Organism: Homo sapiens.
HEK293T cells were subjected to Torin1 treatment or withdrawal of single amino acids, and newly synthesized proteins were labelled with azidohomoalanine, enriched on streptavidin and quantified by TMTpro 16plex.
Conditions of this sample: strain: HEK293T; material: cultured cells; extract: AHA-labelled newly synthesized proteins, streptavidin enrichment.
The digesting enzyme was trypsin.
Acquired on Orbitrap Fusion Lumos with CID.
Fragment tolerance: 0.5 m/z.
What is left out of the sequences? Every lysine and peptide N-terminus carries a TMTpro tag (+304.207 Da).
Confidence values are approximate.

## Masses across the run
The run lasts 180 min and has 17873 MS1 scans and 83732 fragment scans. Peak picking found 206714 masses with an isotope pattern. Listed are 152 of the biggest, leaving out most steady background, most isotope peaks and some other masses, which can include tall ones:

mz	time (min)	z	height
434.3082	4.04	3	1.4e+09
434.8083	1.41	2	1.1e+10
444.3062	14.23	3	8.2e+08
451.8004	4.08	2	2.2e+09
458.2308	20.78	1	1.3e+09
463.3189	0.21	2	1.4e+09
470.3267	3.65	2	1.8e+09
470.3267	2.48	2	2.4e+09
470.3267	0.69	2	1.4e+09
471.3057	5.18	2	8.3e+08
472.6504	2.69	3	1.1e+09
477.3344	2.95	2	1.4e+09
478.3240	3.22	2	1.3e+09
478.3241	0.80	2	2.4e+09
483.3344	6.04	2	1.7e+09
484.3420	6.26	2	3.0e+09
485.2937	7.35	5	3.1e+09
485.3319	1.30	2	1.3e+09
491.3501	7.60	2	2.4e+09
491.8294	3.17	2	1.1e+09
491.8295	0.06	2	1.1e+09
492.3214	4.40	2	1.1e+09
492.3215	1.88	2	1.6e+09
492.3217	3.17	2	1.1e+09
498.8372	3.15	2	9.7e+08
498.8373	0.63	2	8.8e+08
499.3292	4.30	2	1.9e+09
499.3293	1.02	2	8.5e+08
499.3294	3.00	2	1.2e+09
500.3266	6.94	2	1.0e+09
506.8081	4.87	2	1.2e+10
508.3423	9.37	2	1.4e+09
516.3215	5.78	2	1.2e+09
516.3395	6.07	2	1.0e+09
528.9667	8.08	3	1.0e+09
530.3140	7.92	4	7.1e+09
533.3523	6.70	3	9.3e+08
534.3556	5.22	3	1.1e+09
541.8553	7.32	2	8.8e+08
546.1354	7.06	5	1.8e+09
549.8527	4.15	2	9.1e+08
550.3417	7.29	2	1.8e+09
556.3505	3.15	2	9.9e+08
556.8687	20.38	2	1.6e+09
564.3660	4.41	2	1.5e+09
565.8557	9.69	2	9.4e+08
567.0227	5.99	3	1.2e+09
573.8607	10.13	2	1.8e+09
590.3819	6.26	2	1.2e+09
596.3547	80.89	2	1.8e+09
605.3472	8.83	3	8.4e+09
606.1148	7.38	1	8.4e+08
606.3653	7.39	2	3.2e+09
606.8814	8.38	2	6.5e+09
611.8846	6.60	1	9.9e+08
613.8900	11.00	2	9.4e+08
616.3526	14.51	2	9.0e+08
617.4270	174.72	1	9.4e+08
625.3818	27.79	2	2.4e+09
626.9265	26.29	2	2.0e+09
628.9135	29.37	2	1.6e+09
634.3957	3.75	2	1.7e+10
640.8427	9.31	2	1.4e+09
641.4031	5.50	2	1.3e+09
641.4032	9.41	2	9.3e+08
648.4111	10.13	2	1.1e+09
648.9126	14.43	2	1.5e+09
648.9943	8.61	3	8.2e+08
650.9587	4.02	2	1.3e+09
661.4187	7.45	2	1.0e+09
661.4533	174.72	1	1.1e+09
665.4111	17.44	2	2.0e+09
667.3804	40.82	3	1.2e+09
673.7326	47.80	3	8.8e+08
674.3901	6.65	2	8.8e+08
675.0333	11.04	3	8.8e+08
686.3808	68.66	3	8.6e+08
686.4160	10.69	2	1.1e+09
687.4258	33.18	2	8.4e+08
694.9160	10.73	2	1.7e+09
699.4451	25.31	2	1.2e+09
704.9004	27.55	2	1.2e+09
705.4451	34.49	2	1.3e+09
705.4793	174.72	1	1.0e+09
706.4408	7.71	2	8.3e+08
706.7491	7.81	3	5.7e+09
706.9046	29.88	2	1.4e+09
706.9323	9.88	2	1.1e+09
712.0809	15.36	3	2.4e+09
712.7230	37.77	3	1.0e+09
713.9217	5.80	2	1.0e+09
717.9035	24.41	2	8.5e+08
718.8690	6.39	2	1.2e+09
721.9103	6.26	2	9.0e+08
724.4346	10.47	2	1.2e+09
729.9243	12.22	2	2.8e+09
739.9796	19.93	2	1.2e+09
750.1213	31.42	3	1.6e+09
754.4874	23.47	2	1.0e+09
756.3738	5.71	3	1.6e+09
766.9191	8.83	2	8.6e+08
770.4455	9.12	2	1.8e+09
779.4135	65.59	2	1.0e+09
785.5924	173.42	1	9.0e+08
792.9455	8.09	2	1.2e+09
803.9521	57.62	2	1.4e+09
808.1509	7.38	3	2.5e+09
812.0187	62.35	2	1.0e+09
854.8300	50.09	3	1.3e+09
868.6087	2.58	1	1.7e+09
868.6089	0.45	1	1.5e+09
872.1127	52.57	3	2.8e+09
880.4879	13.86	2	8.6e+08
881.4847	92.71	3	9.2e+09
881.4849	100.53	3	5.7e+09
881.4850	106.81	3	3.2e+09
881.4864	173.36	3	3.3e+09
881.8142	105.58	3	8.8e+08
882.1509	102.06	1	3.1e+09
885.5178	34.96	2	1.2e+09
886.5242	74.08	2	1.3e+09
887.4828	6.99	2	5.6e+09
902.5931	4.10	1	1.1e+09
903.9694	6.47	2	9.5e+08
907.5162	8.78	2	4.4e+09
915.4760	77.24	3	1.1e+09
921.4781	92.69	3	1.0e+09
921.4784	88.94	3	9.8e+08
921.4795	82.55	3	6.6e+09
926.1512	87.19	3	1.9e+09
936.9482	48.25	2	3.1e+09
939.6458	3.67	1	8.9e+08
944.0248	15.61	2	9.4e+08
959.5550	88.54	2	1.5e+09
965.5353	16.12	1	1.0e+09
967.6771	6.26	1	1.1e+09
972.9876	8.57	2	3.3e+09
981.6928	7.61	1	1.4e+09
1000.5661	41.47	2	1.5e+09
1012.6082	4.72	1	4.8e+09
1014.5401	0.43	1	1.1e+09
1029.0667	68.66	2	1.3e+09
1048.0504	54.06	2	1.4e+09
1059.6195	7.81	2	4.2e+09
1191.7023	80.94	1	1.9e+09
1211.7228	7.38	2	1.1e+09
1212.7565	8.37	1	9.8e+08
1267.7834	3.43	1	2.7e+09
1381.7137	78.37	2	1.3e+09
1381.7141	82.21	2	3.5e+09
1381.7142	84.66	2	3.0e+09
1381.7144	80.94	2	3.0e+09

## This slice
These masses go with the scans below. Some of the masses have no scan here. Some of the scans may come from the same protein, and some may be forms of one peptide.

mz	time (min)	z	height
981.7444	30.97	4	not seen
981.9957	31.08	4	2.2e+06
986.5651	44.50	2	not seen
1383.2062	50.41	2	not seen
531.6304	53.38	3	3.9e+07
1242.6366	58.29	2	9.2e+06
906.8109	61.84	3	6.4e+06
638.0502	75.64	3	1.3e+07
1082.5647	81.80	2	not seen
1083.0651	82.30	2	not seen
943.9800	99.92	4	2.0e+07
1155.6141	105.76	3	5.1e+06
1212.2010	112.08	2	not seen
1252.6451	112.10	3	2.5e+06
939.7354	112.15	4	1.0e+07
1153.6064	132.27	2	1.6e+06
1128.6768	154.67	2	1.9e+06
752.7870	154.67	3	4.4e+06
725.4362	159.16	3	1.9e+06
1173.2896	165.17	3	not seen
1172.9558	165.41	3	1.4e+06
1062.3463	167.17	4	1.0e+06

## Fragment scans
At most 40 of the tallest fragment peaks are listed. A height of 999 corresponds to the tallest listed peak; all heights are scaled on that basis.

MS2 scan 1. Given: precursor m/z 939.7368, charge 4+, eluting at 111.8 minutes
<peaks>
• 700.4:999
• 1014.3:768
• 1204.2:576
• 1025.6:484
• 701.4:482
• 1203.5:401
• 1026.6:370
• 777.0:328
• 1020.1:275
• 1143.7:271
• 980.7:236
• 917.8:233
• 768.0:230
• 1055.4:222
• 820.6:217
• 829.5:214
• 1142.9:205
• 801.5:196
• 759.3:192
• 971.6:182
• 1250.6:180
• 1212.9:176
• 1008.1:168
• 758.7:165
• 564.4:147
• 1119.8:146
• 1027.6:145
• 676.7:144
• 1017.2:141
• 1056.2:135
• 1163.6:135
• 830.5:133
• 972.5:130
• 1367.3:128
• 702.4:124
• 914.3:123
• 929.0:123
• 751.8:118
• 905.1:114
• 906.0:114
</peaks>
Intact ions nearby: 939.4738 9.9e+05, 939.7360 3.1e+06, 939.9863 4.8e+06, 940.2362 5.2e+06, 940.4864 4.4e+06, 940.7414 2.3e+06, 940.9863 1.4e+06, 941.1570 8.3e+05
Assignments:
700.4: y(6)
801.5: y(7) +T
971.6: y(9) +GL
1203.5: y(24)^2
564.4: b(3) +GAM
829.5: b(6) +PPA
1025.6: b(8) +PV
1250.6: b(11) +PAG
701.4: y(6) iso1
830.5: b(6) iso1
972.5: y(9) iso1
1026.6: b(8) iso1
Candidate peptides:
- GAMPPAPVPAGTPAPPGPATMMPDGTLGLTPPTTER | 0.90
From: Non-POU domain-containing octamer-binding protein (NONO, Q15233)

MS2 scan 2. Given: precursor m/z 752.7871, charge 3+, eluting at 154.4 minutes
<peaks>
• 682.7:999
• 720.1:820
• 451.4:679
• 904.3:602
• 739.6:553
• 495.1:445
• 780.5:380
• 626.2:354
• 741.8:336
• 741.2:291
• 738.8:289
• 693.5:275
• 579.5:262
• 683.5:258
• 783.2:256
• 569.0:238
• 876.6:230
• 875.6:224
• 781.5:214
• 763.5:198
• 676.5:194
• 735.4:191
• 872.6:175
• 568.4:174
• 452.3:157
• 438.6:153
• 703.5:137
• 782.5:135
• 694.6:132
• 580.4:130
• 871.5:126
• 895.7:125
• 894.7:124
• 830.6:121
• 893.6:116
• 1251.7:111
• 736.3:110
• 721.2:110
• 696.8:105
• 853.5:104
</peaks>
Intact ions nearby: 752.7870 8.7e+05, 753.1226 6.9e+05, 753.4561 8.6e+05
Assignments:
451.4: y(1) +K
579.5: y(2) +Q
693.5: y(3) +N
780.5: y(4) +S
893.6: y(5) +L
875.6: b(6)
495.1: b(7)^2 +L
568.4: b(8)^2 +F
626.2: b(9)^2 +D
682.7: b(10)^2 +I
676.5: y(3)-NH3
763.5: y(4)-NH3
1251.7: y(8)-NH3
830.6: b(13)-H2O^2
894.7: b(14)-H2O^2
876.6: y(13)^2 or y(5)-NH3
452.3: y(1) iso1
580.4: y(2) iso1
694.6: y(3) iso1
781.5: y(4) iso1
Candidate peptides:
- SLGSLILFDILSNQK | 0.99
From: SEC23-interacting protein (SEC23IP, Q9Y6Y8)

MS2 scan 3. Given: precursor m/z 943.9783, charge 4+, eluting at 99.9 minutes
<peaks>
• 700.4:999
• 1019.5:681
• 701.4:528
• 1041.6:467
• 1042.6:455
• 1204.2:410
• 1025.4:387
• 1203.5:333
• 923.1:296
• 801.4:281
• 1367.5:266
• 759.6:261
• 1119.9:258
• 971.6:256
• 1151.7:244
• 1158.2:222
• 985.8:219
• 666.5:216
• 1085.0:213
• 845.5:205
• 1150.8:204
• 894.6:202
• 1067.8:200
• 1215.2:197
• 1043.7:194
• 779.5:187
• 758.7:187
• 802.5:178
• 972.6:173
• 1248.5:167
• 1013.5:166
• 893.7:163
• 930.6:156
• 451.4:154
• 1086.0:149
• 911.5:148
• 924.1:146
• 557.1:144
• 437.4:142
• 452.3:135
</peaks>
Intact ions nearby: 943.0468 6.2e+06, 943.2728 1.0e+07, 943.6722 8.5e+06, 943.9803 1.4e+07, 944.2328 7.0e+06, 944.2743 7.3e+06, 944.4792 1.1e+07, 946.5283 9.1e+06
Assignments:
1119.9: y(22)^2
1203.5: y(24)^2 +PA
845.5: b(6)
1041.6: b(8) +PV
1019.5: b(20)-H2O^2
1150.8: b(22)-H2O^2
1013.5: y(20)-H2O^2 or a(8)
Candidate peptides:
- GAM[Oxidation]PPAPVPAGTPAPPGPATMMPDGTLGLTPPTTER[Deamidated] | 0.20
- GAM[Oxidation]PPAPVPAGTPAPPGPATMMPDGTLGLTPPTTER at M+1 | 0.10
- anything else | 0.70
Either deamidation, or the instrument picked a heavier isotope.
From: Non-POU domain-containing octamer-binding protein (NONO, Q15233), if the peptide is right

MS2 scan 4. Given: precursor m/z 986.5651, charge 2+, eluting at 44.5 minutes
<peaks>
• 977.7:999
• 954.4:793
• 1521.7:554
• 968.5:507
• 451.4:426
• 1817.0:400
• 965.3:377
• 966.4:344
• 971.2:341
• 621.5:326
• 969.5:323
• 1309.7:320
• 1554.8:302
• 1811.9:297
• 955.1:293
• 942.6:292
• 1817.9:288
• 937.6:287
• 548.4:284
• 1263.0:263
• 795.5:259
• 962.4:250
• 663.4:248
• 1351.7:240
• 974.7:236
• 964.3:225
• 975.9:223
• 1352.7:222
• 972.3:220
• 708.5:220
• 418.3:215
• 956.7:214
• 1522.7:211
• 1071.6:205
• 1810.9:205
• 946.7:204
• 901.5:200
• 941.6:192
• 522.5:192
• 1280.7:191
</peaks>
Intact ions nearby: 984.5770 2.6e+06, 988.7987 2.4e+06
Assignments:
451.4: y(1) +K
522.5: y(2) +A
621.5: y(3) +V
954.4: y(6) +VYA
1309.7: y(9) +PEE
1554.8: y(12) +SAS
418.3: b(1) +I
663.4: b(4) +SAS
1280.7: b(9)
1351.7: b(10) +A
1521.7: b(12) +VA
937.6: y(6)-NH3
548.4: a(3)
977.7: prec-H2O^2
1352.7: b(10) iso1
1522.7: b(12) iso1
Candidate peptides:
- ISASPEEVYAVAK | 0.99
From: Iron-sulfur clusters transporter ABCB7, mitochondrial (ABCB7, O75027)

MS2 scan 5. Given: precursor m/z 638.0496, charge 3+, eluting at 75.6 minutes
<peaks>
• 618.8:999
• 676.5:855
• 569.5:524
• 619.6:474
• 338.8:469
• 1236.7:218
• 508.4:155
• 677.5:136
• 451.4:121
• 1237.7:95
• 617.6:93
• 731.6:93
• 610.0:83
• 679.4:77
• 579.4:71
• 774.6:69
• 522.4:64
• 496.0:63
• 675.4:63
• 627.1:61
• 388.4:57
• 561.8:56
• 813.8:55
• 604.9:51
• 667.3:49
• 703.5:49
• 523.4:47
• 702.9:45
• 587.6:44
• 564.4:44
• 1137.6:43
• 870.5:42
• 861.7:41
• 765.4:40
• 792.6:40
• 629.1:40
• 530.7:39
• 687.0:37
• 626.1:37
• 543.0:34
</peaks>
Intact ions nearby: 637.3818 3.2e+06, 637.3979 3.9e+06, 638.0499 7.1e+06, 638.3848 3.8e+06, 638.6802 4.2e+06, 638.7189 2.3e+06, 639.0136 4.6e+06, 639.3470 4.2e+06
Assignments:
451.4: y(1) +K
508.4: y(2) +G
579.4: y(3) +A
676.5: y(4) +P
338.8: y(4)^2
774.6: b(5)
861.7: b(6) +S
1137.6: b(8) +FE
569.5: b(8)^2
1236.7: b(9) +V
618.8: b(9)^2
667.3: b(10)^2 +P
702.9: b(11)^2 +A
731.6: b(12)^2 +G
617.6: y(9)-H2O^2
496.0: b(7)-H2O^2
610.0: b(9)-H2O^2
677.5: y(4) iso1
1237.7: b(9) iso1
Candidate peptides:
- VLSGISFEVPAGK | 0.99
From: Iron-sulfur clusters transporter ABCB7, mitochondrial (ABCB7, O75027)

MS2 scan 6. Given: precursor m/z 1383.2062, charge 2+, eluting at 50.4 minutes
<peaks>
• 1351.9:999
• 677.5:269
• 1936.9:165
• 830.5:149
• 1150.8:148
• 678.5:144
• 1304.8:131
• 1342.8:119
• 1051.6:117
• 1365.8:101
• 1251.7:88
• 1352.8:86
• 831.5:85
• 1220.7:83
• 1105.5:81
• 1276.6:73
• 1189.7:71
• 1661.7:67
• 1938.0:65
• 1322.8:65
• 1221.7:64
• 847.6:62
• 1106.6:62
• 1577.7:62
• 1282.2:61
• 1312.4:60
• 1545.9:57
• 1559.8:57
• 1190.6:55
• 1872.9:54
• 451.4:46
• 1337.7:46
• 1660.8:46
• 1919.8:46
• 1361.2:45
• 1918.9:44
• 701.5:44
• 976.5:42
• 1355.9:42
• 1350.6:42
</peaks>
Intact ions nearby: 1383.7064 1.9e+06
Assignments:
451.4: y(1) +K
677.5: y(3) +PE
847.6: y(5) +GL
976.5: y(6) +E
1105.5: y(7) +E
1220.7: y(8) +D
701.5: b(4)
830.5: b(5) +E
1189.7: b(8) +PM[Oxidation]D
1545.9: b(11) +QLD
1660.8: b(12) +D
1559.8: y(11)-NH3
678.5: y(3) iso1
831.5: b(5) iso1
1106.6: y(7) iso1
1190.6: b(8) iso1
1221.7: y(8) iso1
Candidate peptides:
- PVTVEPM[Oxidation]DQLDDEEGLPEK | 0.98
From: Non-POU domain-containing octamer-binding protein (NONO, Q15233)

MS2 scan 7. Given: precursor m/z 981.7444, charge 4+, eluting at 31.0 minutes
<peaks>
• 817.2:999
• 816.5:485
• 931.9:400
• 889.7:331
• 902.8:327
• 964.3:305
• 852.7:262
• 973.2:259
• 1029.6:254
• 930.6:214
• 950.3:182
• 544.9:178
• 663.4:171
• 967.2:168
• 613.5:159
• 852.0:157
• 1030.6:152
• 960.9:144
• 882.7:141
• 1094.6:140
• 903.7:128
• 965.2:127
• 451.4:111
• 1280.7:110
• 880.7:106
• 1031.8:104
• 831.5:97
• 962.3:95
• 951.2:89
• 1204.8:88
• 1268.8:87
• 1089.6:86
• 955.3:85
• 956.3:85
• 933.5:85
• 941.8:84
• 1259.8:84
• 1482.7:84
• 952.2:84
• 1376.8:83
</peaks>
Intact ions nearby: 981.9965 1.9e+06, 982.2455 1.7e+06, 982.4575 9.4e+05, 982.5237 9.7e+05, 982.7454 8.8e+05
Assignments:
451.4: y(1) +K
613.5: y(8)^2
816.5: y(12)^2
852.0: y(13)^2 +A
902.8: y(14)^2 +T
967.2: y(15)^2 +E
1089.6: y(17)^2 +DE
1268.8: y(20)^2 +EDD
663.4: b(4)
831.5: b(6) +PA
930.6: b(7) +V
1029.6: b(8) +V
1259.8: b(10) +TE
931.9: b(15)^2
1376.8: b(24)-H2O^2
1030.6: b(8) iso1
Candidate peptides:
- GTEAPAVVTEEEDDDEETAPPVIAPRPDHTK | 0.99
From: Serine/threonine-protein kinase PAK 2 (PAK2, Q13177)

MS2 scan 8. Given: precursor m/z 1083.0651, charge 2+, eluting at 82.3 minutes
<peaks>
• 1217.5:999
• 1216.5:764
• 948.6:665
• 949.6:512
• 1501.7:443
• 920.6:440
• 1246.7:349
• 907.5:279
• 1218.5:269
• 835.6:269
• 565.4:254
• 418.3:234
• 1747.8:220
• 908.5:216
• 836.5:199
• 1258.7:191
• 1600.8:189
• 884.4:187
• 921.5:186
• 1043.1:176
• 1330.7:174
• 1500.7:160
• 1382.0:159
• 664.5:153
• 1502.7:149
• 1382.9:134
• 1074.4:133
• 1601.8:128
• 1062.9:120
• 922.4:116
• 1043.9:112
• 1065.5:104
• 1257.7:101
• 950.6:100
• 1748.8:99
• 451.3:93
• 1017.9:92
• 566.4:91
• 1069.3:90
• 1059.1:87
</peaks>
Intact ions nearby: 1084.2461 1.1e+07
Assignments: none
Candidate peptides: not identified

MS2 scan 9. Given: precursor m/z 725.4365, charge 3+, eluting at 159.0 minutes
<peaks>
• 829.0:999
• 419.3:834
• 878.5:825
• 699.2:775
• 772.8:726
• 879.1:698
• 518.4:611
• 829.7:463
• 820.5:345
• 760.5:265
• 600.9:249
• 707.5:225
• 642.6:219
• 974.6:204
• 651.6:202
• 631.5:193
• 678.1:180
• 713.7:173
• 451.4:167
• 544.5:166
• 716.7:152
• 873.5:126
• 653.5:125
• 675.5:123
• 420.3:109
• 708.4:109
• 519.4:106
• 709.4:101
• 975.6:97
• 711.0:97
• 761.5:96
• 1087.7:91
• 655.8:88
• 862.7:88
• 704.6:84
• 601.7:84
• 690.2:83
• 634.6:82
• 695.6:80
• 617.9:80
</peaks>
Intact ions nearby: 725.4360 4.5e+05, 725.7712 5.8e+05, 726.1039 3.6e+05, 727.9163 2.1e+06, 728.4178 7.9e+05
Assignments:
419.3: y(3) +PFR
518.4: y(4) +V
631.5: y(5) +I
760.5: y(6) +E
873.5: y(7) +L
678.1: y(12)^2
713.7: y(13)^2 +A
829.7: y(15)^2 +TM
820.5: b(5)
651.6: b(10)^2
772.8: b(12)^2 +LE
829.0: b(13)^2 +I
878.5: b(14)^2 +V
704.6: y(13)-H2O^2
642.6: b(10)-H2O^2
699.2: b(11)-H2O^2
544.5: y(9)^2 or b(8)^2
600.9: y(10)^2 or b(9)^2
974.6: y(8) or b(7)
1087.7: y(9) or b(8)
420.3: y(3) iso1
519.4: y(4) iso1
761.5: y(6) iso1
Candidate peptides:
- VLTMAPGLITLEIVPFR | 0.99
From: Bifunctional 3'-phosphoadenosine 5'-phosphosulfate synthase 1 (PAPSS1, O43252)

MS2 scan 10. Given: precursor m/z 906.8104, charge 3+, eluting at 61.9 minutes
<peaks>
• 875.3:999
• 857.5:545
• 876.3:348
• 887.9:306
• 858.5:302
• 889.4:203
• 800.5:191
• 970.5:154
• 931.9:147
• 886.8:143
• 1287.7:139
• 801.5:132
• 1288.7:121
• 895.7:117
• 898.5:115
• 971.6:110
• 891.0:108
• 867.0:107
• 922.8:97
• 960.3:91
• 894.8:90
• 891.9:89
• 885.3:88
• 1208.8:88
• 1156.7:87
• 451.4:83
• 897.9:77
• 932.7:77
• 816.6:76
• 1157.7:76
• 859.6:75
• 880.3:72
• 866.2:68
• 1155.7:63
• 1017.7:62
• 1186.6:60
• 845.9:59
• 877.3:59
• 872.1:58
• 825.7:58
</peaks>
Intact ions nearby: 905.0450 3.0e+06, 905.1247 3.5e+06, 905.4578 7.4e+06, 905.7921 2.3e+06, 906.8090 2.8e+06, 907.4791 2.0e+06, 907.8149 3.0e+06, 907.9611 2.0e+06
Assignments:
800.5: y(7)
857.5: y(8) +G
970.5: y(9) +I
825.7: b(13)^2
875.3: b(14)^2 +V
931.9: b(15)^2 +I
960.3: b(16)^2 +G
1208.8: b(21)^2
816.6: b(13)-H2O^2
866.2: b(14)-H2O^2
922.8: y(18)^2 or b(15)-H2O^2
858.5: y(8) iso1
971.6: y(9) iso1
Candidate peptides:
- SEQLLSTQGDASQVIGPLTEGQR | 0.60
- anything else | 0.40
From: Conserved oligomeric Golgi complex subunit 5 (COG5, Q9UP83), if the peptide is right

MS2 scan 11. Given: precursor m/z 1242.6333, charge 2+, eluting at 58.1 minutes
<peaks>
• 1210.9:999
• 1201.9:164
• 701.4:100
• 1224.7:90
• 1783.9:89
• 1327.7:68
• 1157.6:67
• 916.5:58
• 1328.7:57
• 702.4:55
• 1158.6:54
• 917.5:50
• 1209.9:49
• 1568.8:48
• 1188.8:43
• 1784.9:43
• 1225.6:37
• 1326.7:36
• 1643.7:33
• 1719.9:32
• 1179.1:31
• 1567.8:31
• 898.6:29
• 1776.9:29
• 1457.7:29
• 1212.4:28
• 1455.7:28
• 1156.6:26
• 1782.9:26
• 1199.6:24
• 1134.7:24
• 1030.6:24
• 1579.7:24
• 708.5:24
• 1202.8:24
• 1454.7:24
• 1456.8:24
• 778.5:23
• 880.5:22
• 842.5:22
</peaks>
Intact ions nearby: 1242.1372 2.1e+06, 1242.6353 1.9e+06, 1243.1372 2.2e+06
Assignments:
702.4: y(6)
1030.6: y(10)
1457.7: y(15)
1776.9: y(18) +ATM[Oxidation]
708.5: b(4)
880.5: b(6) +AT
1156.6: b(8) +M[Oxidation]E
1326.7: b(10) +GI
1454.7: b(12) +GA
1567.8: b(13) +I
1782.9: b(16) +GGT
842.5: y(8)-H2O
Candidate peptides:
- FGQAATM[Oxidation]EGIGAIGGTPPAFN[Deamidated]R | 0.55
- FGQAATM[Oxidation]EGIGAIGGTPPAFNR at M+1 | 0.10
- anything else | 0.35
Either deamidation, or the instrument picked a heavier isotope.
From: Non-POU domain-containing octamer-binding protein (NONO, Q15233), if the peptide is right

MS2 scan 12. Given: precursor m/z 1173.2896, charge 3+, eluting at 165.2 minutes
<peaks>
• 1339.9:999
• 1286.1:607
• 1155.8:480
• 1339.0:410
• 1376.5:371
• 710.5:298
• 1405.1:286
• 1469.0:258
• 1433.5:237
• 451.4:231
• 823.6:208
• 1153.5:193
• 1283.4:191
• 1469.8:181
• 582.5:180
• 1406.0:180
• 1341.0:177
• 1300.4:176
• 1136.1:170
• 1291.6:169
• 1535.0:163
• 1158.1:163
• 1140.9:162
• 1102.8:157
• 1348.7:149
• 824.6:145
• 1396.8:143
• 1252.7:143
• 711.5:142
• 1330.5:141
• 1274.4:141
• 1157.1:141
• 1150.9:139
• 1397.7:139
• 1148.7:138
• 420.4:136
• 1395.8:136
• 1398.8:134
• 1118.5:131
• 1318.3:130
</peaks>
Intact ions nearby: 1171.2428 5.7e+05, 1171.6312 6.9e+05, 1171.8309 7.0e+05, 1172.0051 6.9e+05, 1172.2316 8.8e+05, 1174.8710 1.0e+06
Assignments:
451.4: y(1) +K
582.5: y(2) +M
710.5: y(4) +GA
823.6: y(5) +L
1396.8: y(10)
1150.9: y(19)^2
420.4: b(1) +D
1291.6: b(21)^2
1148.7: y(8)-H2O
1339.0: b(22)-H2O^2
1102.8: b(7) or b(18)-H2O^2
711.5: y(4) iso1
1397.7: y(10) iso1
Candidate peptides:
- DPPVILYDEATSSLDSITEETILGAMK at M+1 | 0.90
From: Iron-sulfur clusters transporter ABCB7, mitochondrial (ABCB7, O75027)

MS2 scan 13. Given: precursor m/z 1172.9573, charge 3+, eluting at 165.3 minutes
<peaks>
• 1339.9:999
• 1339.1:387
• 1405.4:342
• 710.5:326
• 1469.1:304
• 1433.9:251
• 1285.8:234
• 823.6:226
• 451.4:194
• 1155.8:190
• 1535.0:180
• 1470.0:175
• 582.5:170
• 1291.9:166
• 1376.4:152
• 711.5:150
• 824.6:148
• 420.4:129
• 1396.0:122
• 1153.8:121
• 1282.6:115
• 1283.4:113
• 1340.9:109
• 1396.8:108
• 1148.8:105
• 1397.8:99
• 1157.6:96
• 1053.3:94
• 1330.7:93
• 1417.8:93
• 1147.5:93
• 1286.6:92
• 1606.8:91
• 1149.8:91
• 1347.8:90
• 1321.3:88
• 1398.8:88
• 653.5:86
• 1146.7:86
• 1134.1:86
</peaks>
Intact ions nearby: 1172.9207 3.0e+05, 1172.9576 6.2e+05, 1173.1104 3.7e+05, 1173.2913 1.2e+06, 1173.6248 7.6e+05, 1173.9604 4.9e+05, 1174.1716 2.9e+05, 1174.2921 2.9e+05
Assignments:
451.4: y(1) +K
582.5: y(2) +M
653.5: y(3) +A
710.5: y(4) +G
823.6: y(5) +L
1396.8: y(10)
420.4: b(1) +D
1417.8: b(10)
1347.8: b(22)^2
1148.8: y(8)-H2O
1339.1: b(22)-H2O^2
711.5: y(4) iso1
824.6: y(5) iso1
1149.8: y(8)-H2O iso1
1397.8: y(10) iso1
Candidate peptides:
- DPPVILYDEATSSLDSITEETILGAMK | 0.90
From: Iron-sulfur clusters transporter ABCB7, mitochondrial (ABCB7, O75027)

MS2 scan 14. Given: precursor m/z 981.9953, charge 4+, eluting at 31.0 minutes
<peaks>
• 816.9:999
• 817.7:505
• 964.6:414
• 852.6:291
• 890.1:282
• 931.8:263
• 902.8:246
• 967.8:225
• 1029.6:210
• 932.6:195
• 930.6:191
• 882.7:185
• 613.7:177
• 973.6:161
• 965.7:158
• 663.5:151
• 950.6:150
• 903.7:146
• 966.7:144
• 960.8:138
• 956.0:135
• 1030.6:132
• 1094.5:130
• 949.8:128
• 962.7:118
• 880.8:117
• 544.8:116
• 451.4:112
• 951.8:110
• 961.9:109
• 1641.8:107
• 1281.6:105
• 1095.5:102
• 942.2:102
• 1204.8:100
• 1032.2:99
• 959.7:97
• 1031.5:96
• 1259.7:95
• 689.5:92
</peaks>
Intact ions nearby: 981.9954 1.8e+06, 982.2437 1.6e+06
Assignments:
451.4: y(1) +K
689.5: y(3) +HT
613.7: y(8)^2
902.8: y(14)^2
663.5: b(4)
930.6: b(7) +PAV
1029.6: b(8) +V
1259.7: b(10) +TE
931.8: b(15)^2
816.9: y(12)^2 or b(13)^2
1030.6: b(8) iso1
Candidate peptides:
- GTEAPAVVTEEEDDDEETAPPVIAPRPDHTK at M+1 | 0.25
- GTEAPAVVTEEEDDDEETAPPVIAPR[Deamidated]PDHTK | 0.10
- anything else | 0.65
Either deamidation, or the instrument picked a heavier isotope.
From: Serine/threonine-protein kinase PAK 2 (PAK2, Q13177), if the peptide is right

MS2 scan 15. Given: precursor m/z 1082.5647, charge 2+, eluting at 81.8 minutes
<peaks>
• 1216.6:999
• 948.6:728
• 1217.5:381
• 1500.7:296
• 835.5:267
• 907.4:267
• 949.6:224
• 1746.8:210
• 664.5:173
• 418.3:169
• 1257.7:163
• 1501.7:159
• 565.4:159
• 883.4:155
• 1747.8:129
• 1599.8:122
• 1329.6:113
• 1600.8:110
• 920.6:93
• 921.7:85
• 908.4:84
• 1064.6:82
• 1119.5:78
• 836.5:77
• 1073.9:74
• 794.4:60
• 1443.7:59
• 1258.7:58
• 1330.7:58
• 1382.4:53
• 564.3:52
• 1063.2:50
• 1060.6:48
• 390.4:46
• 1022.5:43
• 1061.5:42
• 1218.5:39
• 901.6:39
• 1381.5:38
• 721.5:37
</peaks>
Assignments:
564.3: y(4)
794.4: y(6) +TE
907.4: y(7) +I
1022.5: y(8) +D
1119.5: y(9) +P
1216.6: y(10) +P
1329.6: y(11) +L
1443.7: y(12) +N
1500.7: y(13) +G
1599.8: y(14) +V
1746.8: y(15) +F
418.3: b(1) +L
565.4: b(2) +F
664.5: b(3) +V
721.5: b(4) +G
835.5: b(5) +N
948.6: b(6) +L
1257.7: b(9) +PPD
390.4: a(1)
920.6: a(6)
836.5: b(5) iso1
908.4: y(7) iso1
949.6: b(6) iso1
1217.5: y(10) iso1
1258.7: b(9) iso1
1330.7: y(11) iso1
1501.7: y(13) iso1
1747.8: y(15) iso1
Candidate peptides:
- LFVGNLPPDITEEEMR | 0.99
From: Non-POU domain-containing octamer-binding protein (NONO, Q15233)

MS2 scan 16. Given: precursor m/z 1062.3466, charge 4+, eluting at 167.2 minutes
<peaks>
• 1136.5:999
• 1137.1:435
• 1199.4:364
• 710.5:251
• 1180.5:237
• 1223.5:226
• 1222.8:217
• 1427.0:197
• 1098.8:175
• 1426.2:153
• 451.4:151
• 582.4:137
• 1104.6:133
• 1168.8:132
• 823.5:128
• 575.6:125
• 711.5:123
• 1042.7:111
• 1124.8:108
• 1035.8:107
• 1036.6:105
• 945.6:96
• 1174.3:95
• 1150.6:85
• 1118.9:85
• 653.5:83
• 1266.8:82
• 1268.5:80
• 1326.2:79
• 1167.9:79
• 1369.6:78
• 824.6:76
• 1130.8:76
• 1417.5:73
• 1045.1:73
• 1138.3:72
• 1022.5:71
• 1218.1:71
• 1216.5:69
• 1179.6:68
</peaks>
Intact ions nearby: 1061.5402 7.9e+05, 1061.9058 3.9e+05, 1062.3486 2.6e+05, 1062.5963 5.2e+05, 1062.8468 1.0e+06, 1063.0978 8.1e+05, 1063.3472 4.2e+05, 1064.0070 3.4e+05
Relative to scan 13, this peptide measures about 729.51 Da heavier. The peaks in common include that scan's y(1), y(2), y(3), y(4) and y(5).
Assignments:
451.4: y(1) +K
582.4: y(2) +M
653.5: y(3) +A
710.5: y(4) +G
823.5: y(5) +L
1150.6: y(19)^2
575.6: b(5)^2
1124.8: b(15)^2
1268.5: b(18)^2 +SSL
1369.6: b(20)^2 +DS
1426.2: b(21)^2 +I
1199.4: y(20)-H2O^2
711.5: y(4) iso1
824.6: y(5) iso1
Candidate peptides:
- AILKDPPVILYDEATSSLDSITEETILGAMK | 0.90
From: Iron-sulfur clusters transporter ABCB7, mitochondrial (ABCB7, O75027)

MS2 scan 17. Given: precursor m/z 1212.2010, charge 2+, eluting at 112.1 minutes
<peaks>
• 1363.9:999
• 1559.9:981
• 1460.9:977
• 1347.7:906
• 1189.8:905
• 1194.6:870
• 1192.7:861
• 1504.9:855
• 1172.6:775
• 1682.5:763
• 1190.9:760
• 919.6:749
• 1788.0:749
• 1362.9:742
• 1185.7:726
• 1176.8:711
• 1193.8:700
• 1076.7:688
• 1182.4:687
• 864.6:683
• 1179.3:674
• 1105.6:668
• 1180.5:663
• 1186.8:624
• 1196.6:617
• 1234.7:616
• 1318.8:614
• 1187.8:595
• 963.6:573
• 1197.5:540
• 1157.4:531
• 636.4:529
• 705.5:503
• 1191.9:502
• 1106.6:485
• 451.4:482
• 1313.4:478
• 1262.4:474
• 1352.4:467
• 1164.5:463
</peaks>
Assignments:
451.4: y(1) +K
636.4: y(3) +QG
864.6: y(5) +LD
963.6: y(6) +V
1076.7: y(7) +I
1189.8: y(8) +I
1318.8: y(9) +E
1504.9: y(11) +AD
705.5: b(4)
919.6: b(6) +VD
1105.6: b(8) +AD
1234.7: b(9) +E
1347.7: b(10) +I
1460.9: b(11) +I
1559.9: b(12) +V
1788.0: b(14) +LD
1106.6: b(8) iso1
1190.9: y(8) iso1
Candidate peptides:
- LSTVVDADEIIVLDQGK | 0.99
From: Iron-sulfur clusters transporter ABCB7, mitochondrial (ABCB7, O75027)

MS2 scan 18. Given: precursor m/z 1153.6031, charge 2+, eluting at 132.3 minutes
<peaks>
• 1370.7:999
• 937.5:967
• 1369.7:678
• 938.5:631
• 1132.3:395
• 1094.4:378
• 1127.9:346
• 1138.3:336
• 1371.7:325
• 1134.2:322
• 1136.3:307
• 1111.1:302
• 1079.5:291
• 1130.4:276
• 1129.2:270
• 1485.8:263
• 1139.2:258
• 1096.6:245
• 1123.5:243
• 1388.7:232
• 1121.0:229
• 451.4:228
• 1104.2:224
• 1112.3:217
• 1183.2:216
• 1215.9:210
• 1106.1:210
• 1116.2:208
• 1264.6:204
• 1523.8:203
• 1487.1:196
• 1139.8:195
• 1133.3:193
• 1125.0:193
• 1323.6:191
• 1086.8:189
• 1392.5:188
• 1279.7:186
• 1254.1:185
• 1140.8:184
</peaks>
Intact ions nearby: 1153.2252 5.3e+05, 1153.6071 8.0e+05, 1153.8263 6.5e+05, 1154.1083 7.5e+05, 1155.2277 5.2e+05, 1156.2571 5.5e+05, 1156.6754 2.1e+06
Assignments:
451.4: y(1) +K
1369.7: y(8)
937.5: b(6)
938.5: b(6) iso1
Candidate peptides:
- EFGIADPDEIMWFK | 0.60
- anything else | 0.40
From: Peroxisomal acyl-coenzyme A oxidase 1 (ACOX1, Q15067), if the peptide is right

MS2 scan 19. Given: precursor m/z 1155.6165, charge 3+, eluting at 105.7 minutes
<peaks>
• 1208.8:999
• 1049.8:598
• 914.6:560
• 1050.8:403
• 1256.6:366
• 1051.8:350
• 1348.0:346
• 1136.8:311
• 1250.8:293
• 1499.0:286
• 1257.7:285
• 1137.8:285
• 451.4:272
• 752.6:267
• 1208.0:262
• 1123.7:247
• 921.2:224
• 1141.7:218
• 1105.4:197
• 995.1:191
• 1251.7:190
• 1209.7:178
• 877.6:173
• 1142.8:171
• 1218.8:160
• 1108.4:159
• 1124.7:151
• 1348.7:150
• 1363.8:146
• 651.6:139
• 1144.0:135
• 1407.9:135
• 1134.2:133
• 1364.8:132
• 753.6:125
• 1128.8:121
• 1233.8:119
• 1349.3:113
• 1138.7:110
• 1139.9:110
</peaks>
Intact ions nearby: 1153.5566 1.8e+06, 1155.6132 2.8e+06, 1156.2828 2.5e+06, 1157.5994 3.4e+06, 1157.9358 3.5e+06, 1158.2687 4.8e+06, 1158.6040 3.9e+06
Assignments:
451.4: y(1) +K
651.6: y(3) +SI
752.6: y(4) +T
1049.8: y(7) +PTV
1136.8: y(8) +S
1250.8: y(9) +N
1363.8: y(10) +L
877.6: b(6)
1141.7: b(8) +TY
921.2: b(14)^2
1208.0: b(19)^2
1233.8: y(9)-NH3
1123.7: b(8)-H2O
1348.0: b(22)-H2O^2
1256.6: b(20)^2 or b(9)
753.6: y(4) iso1
1050.8: y(7) iso1
1124.7: b(8)-H2O iso1
1142.8: b(8) iso1
1251.7: y(9) iso1
1364.8: y(10) iso1
Candidate peptides:
- GLETTATYDPETQEFILNSPTVTSIK at M+1 | 0.45
- GLETTATYDPETQ[Deamidated]EFILNSPTVTSIK | 0.35
- GLETTATYDPETQEFILN[Deamidated]SPTVTSIK | 0.05
- anything else | 0.15
From: Peroxisomal acyl-coenzyme A oxidase 1 (ACOX1, Q15067)

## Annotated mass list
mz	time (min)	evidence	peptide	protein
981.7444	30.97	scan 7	GTEAPAVVTEEEDDDEETAPPVIAPRPDHTK	PAK2
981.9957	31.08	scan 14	GTEAPAVVTEEEDDDEETAPPVIAPRPDHTK at M+1 (only a guess)	PAK2, if the peptide is right
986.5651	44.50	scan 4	ISASPEEVYAVAK	ABCB7
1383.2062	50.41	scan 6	PVTVEPM[Oxidation]DQLDDEEGLPEK	NONO
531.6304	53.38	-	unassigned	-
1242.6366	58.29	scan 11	FGQAATM[Oxidation]EGIGAIGGTPPAFN[Deamidated]R (uncertain)	NONO, if the peptide is right
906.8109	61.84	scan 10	SEQLLSTQGDASQVIGPLTEGQR (uncertain)	COG5, if the peptide is right
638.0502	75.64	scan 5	VLSGISFEVPAGK	ABCB7
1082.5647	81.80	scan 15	LFVGNLPPDITEEEMR	NONO
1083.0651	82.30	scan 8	unassigned	-
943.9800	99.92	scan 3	GAM[Oxidation]PPAPVPAGTPAPPGPATMMPDGTLGLTPPTTER[Deamidated] (only a guess)	NONO, if the peptide is right
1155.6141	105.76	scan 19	GLETTATYDPETQEFILNSPTVTSIK at M+1 (modification uncertain)	ACOX1
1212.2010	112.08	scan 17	LSTVVDADEIIVLDQGK	ABCB7
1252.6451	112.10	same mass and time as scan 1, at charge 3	GAMPPAPVPAGTPAPPGPATMMPDGTLGLTPPTTER	NONO
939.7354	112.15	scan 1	GAMPPAPVPAGTPAPPGPATMMPDGTLGLTPPTTER	NONO
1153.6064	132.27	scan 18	EFGIADPDEIMWFK (uncertain)	ACOX1, if the peptide is right
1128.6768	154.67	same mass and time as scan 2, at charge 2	SLGSLILFDILSNQK	SEC23IP
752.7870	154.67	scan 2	SLGSLILFDILSNQK	SEC23IP
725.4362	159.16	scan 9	VLTMAPGLITLEIVPFR	PAPSS1
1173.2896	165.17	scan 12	DPPVILYDEATSSLDSITEETILGAMK at M+1	ABCB7
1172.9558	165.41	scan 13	DPPVILYDEATSSLDSITEETILGAMK	ABCB7
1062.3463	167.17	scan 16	AILKDPPVILYDEATSSLDSITEETILGAMK	ABCB7

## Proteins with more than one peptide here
- Scans 1, 6 and 15: 3 peptides of Non-POU domain-containing octamer-binding protein (NONO, Q15233). These scans cover residues 76-91, 221-239 and 399-434 of its 471 residues. Scans 3 and 11 may belong here too.
- Scans 4, 5, 12, 13, 16 and 17: 5 peptides of Iron-sulfur clusters transporter ABCB7, mitochondrial (ABCB7, O75027). These scans cover residues 487-499, 571-583, 622-652 and 667-683 of its 752 residues.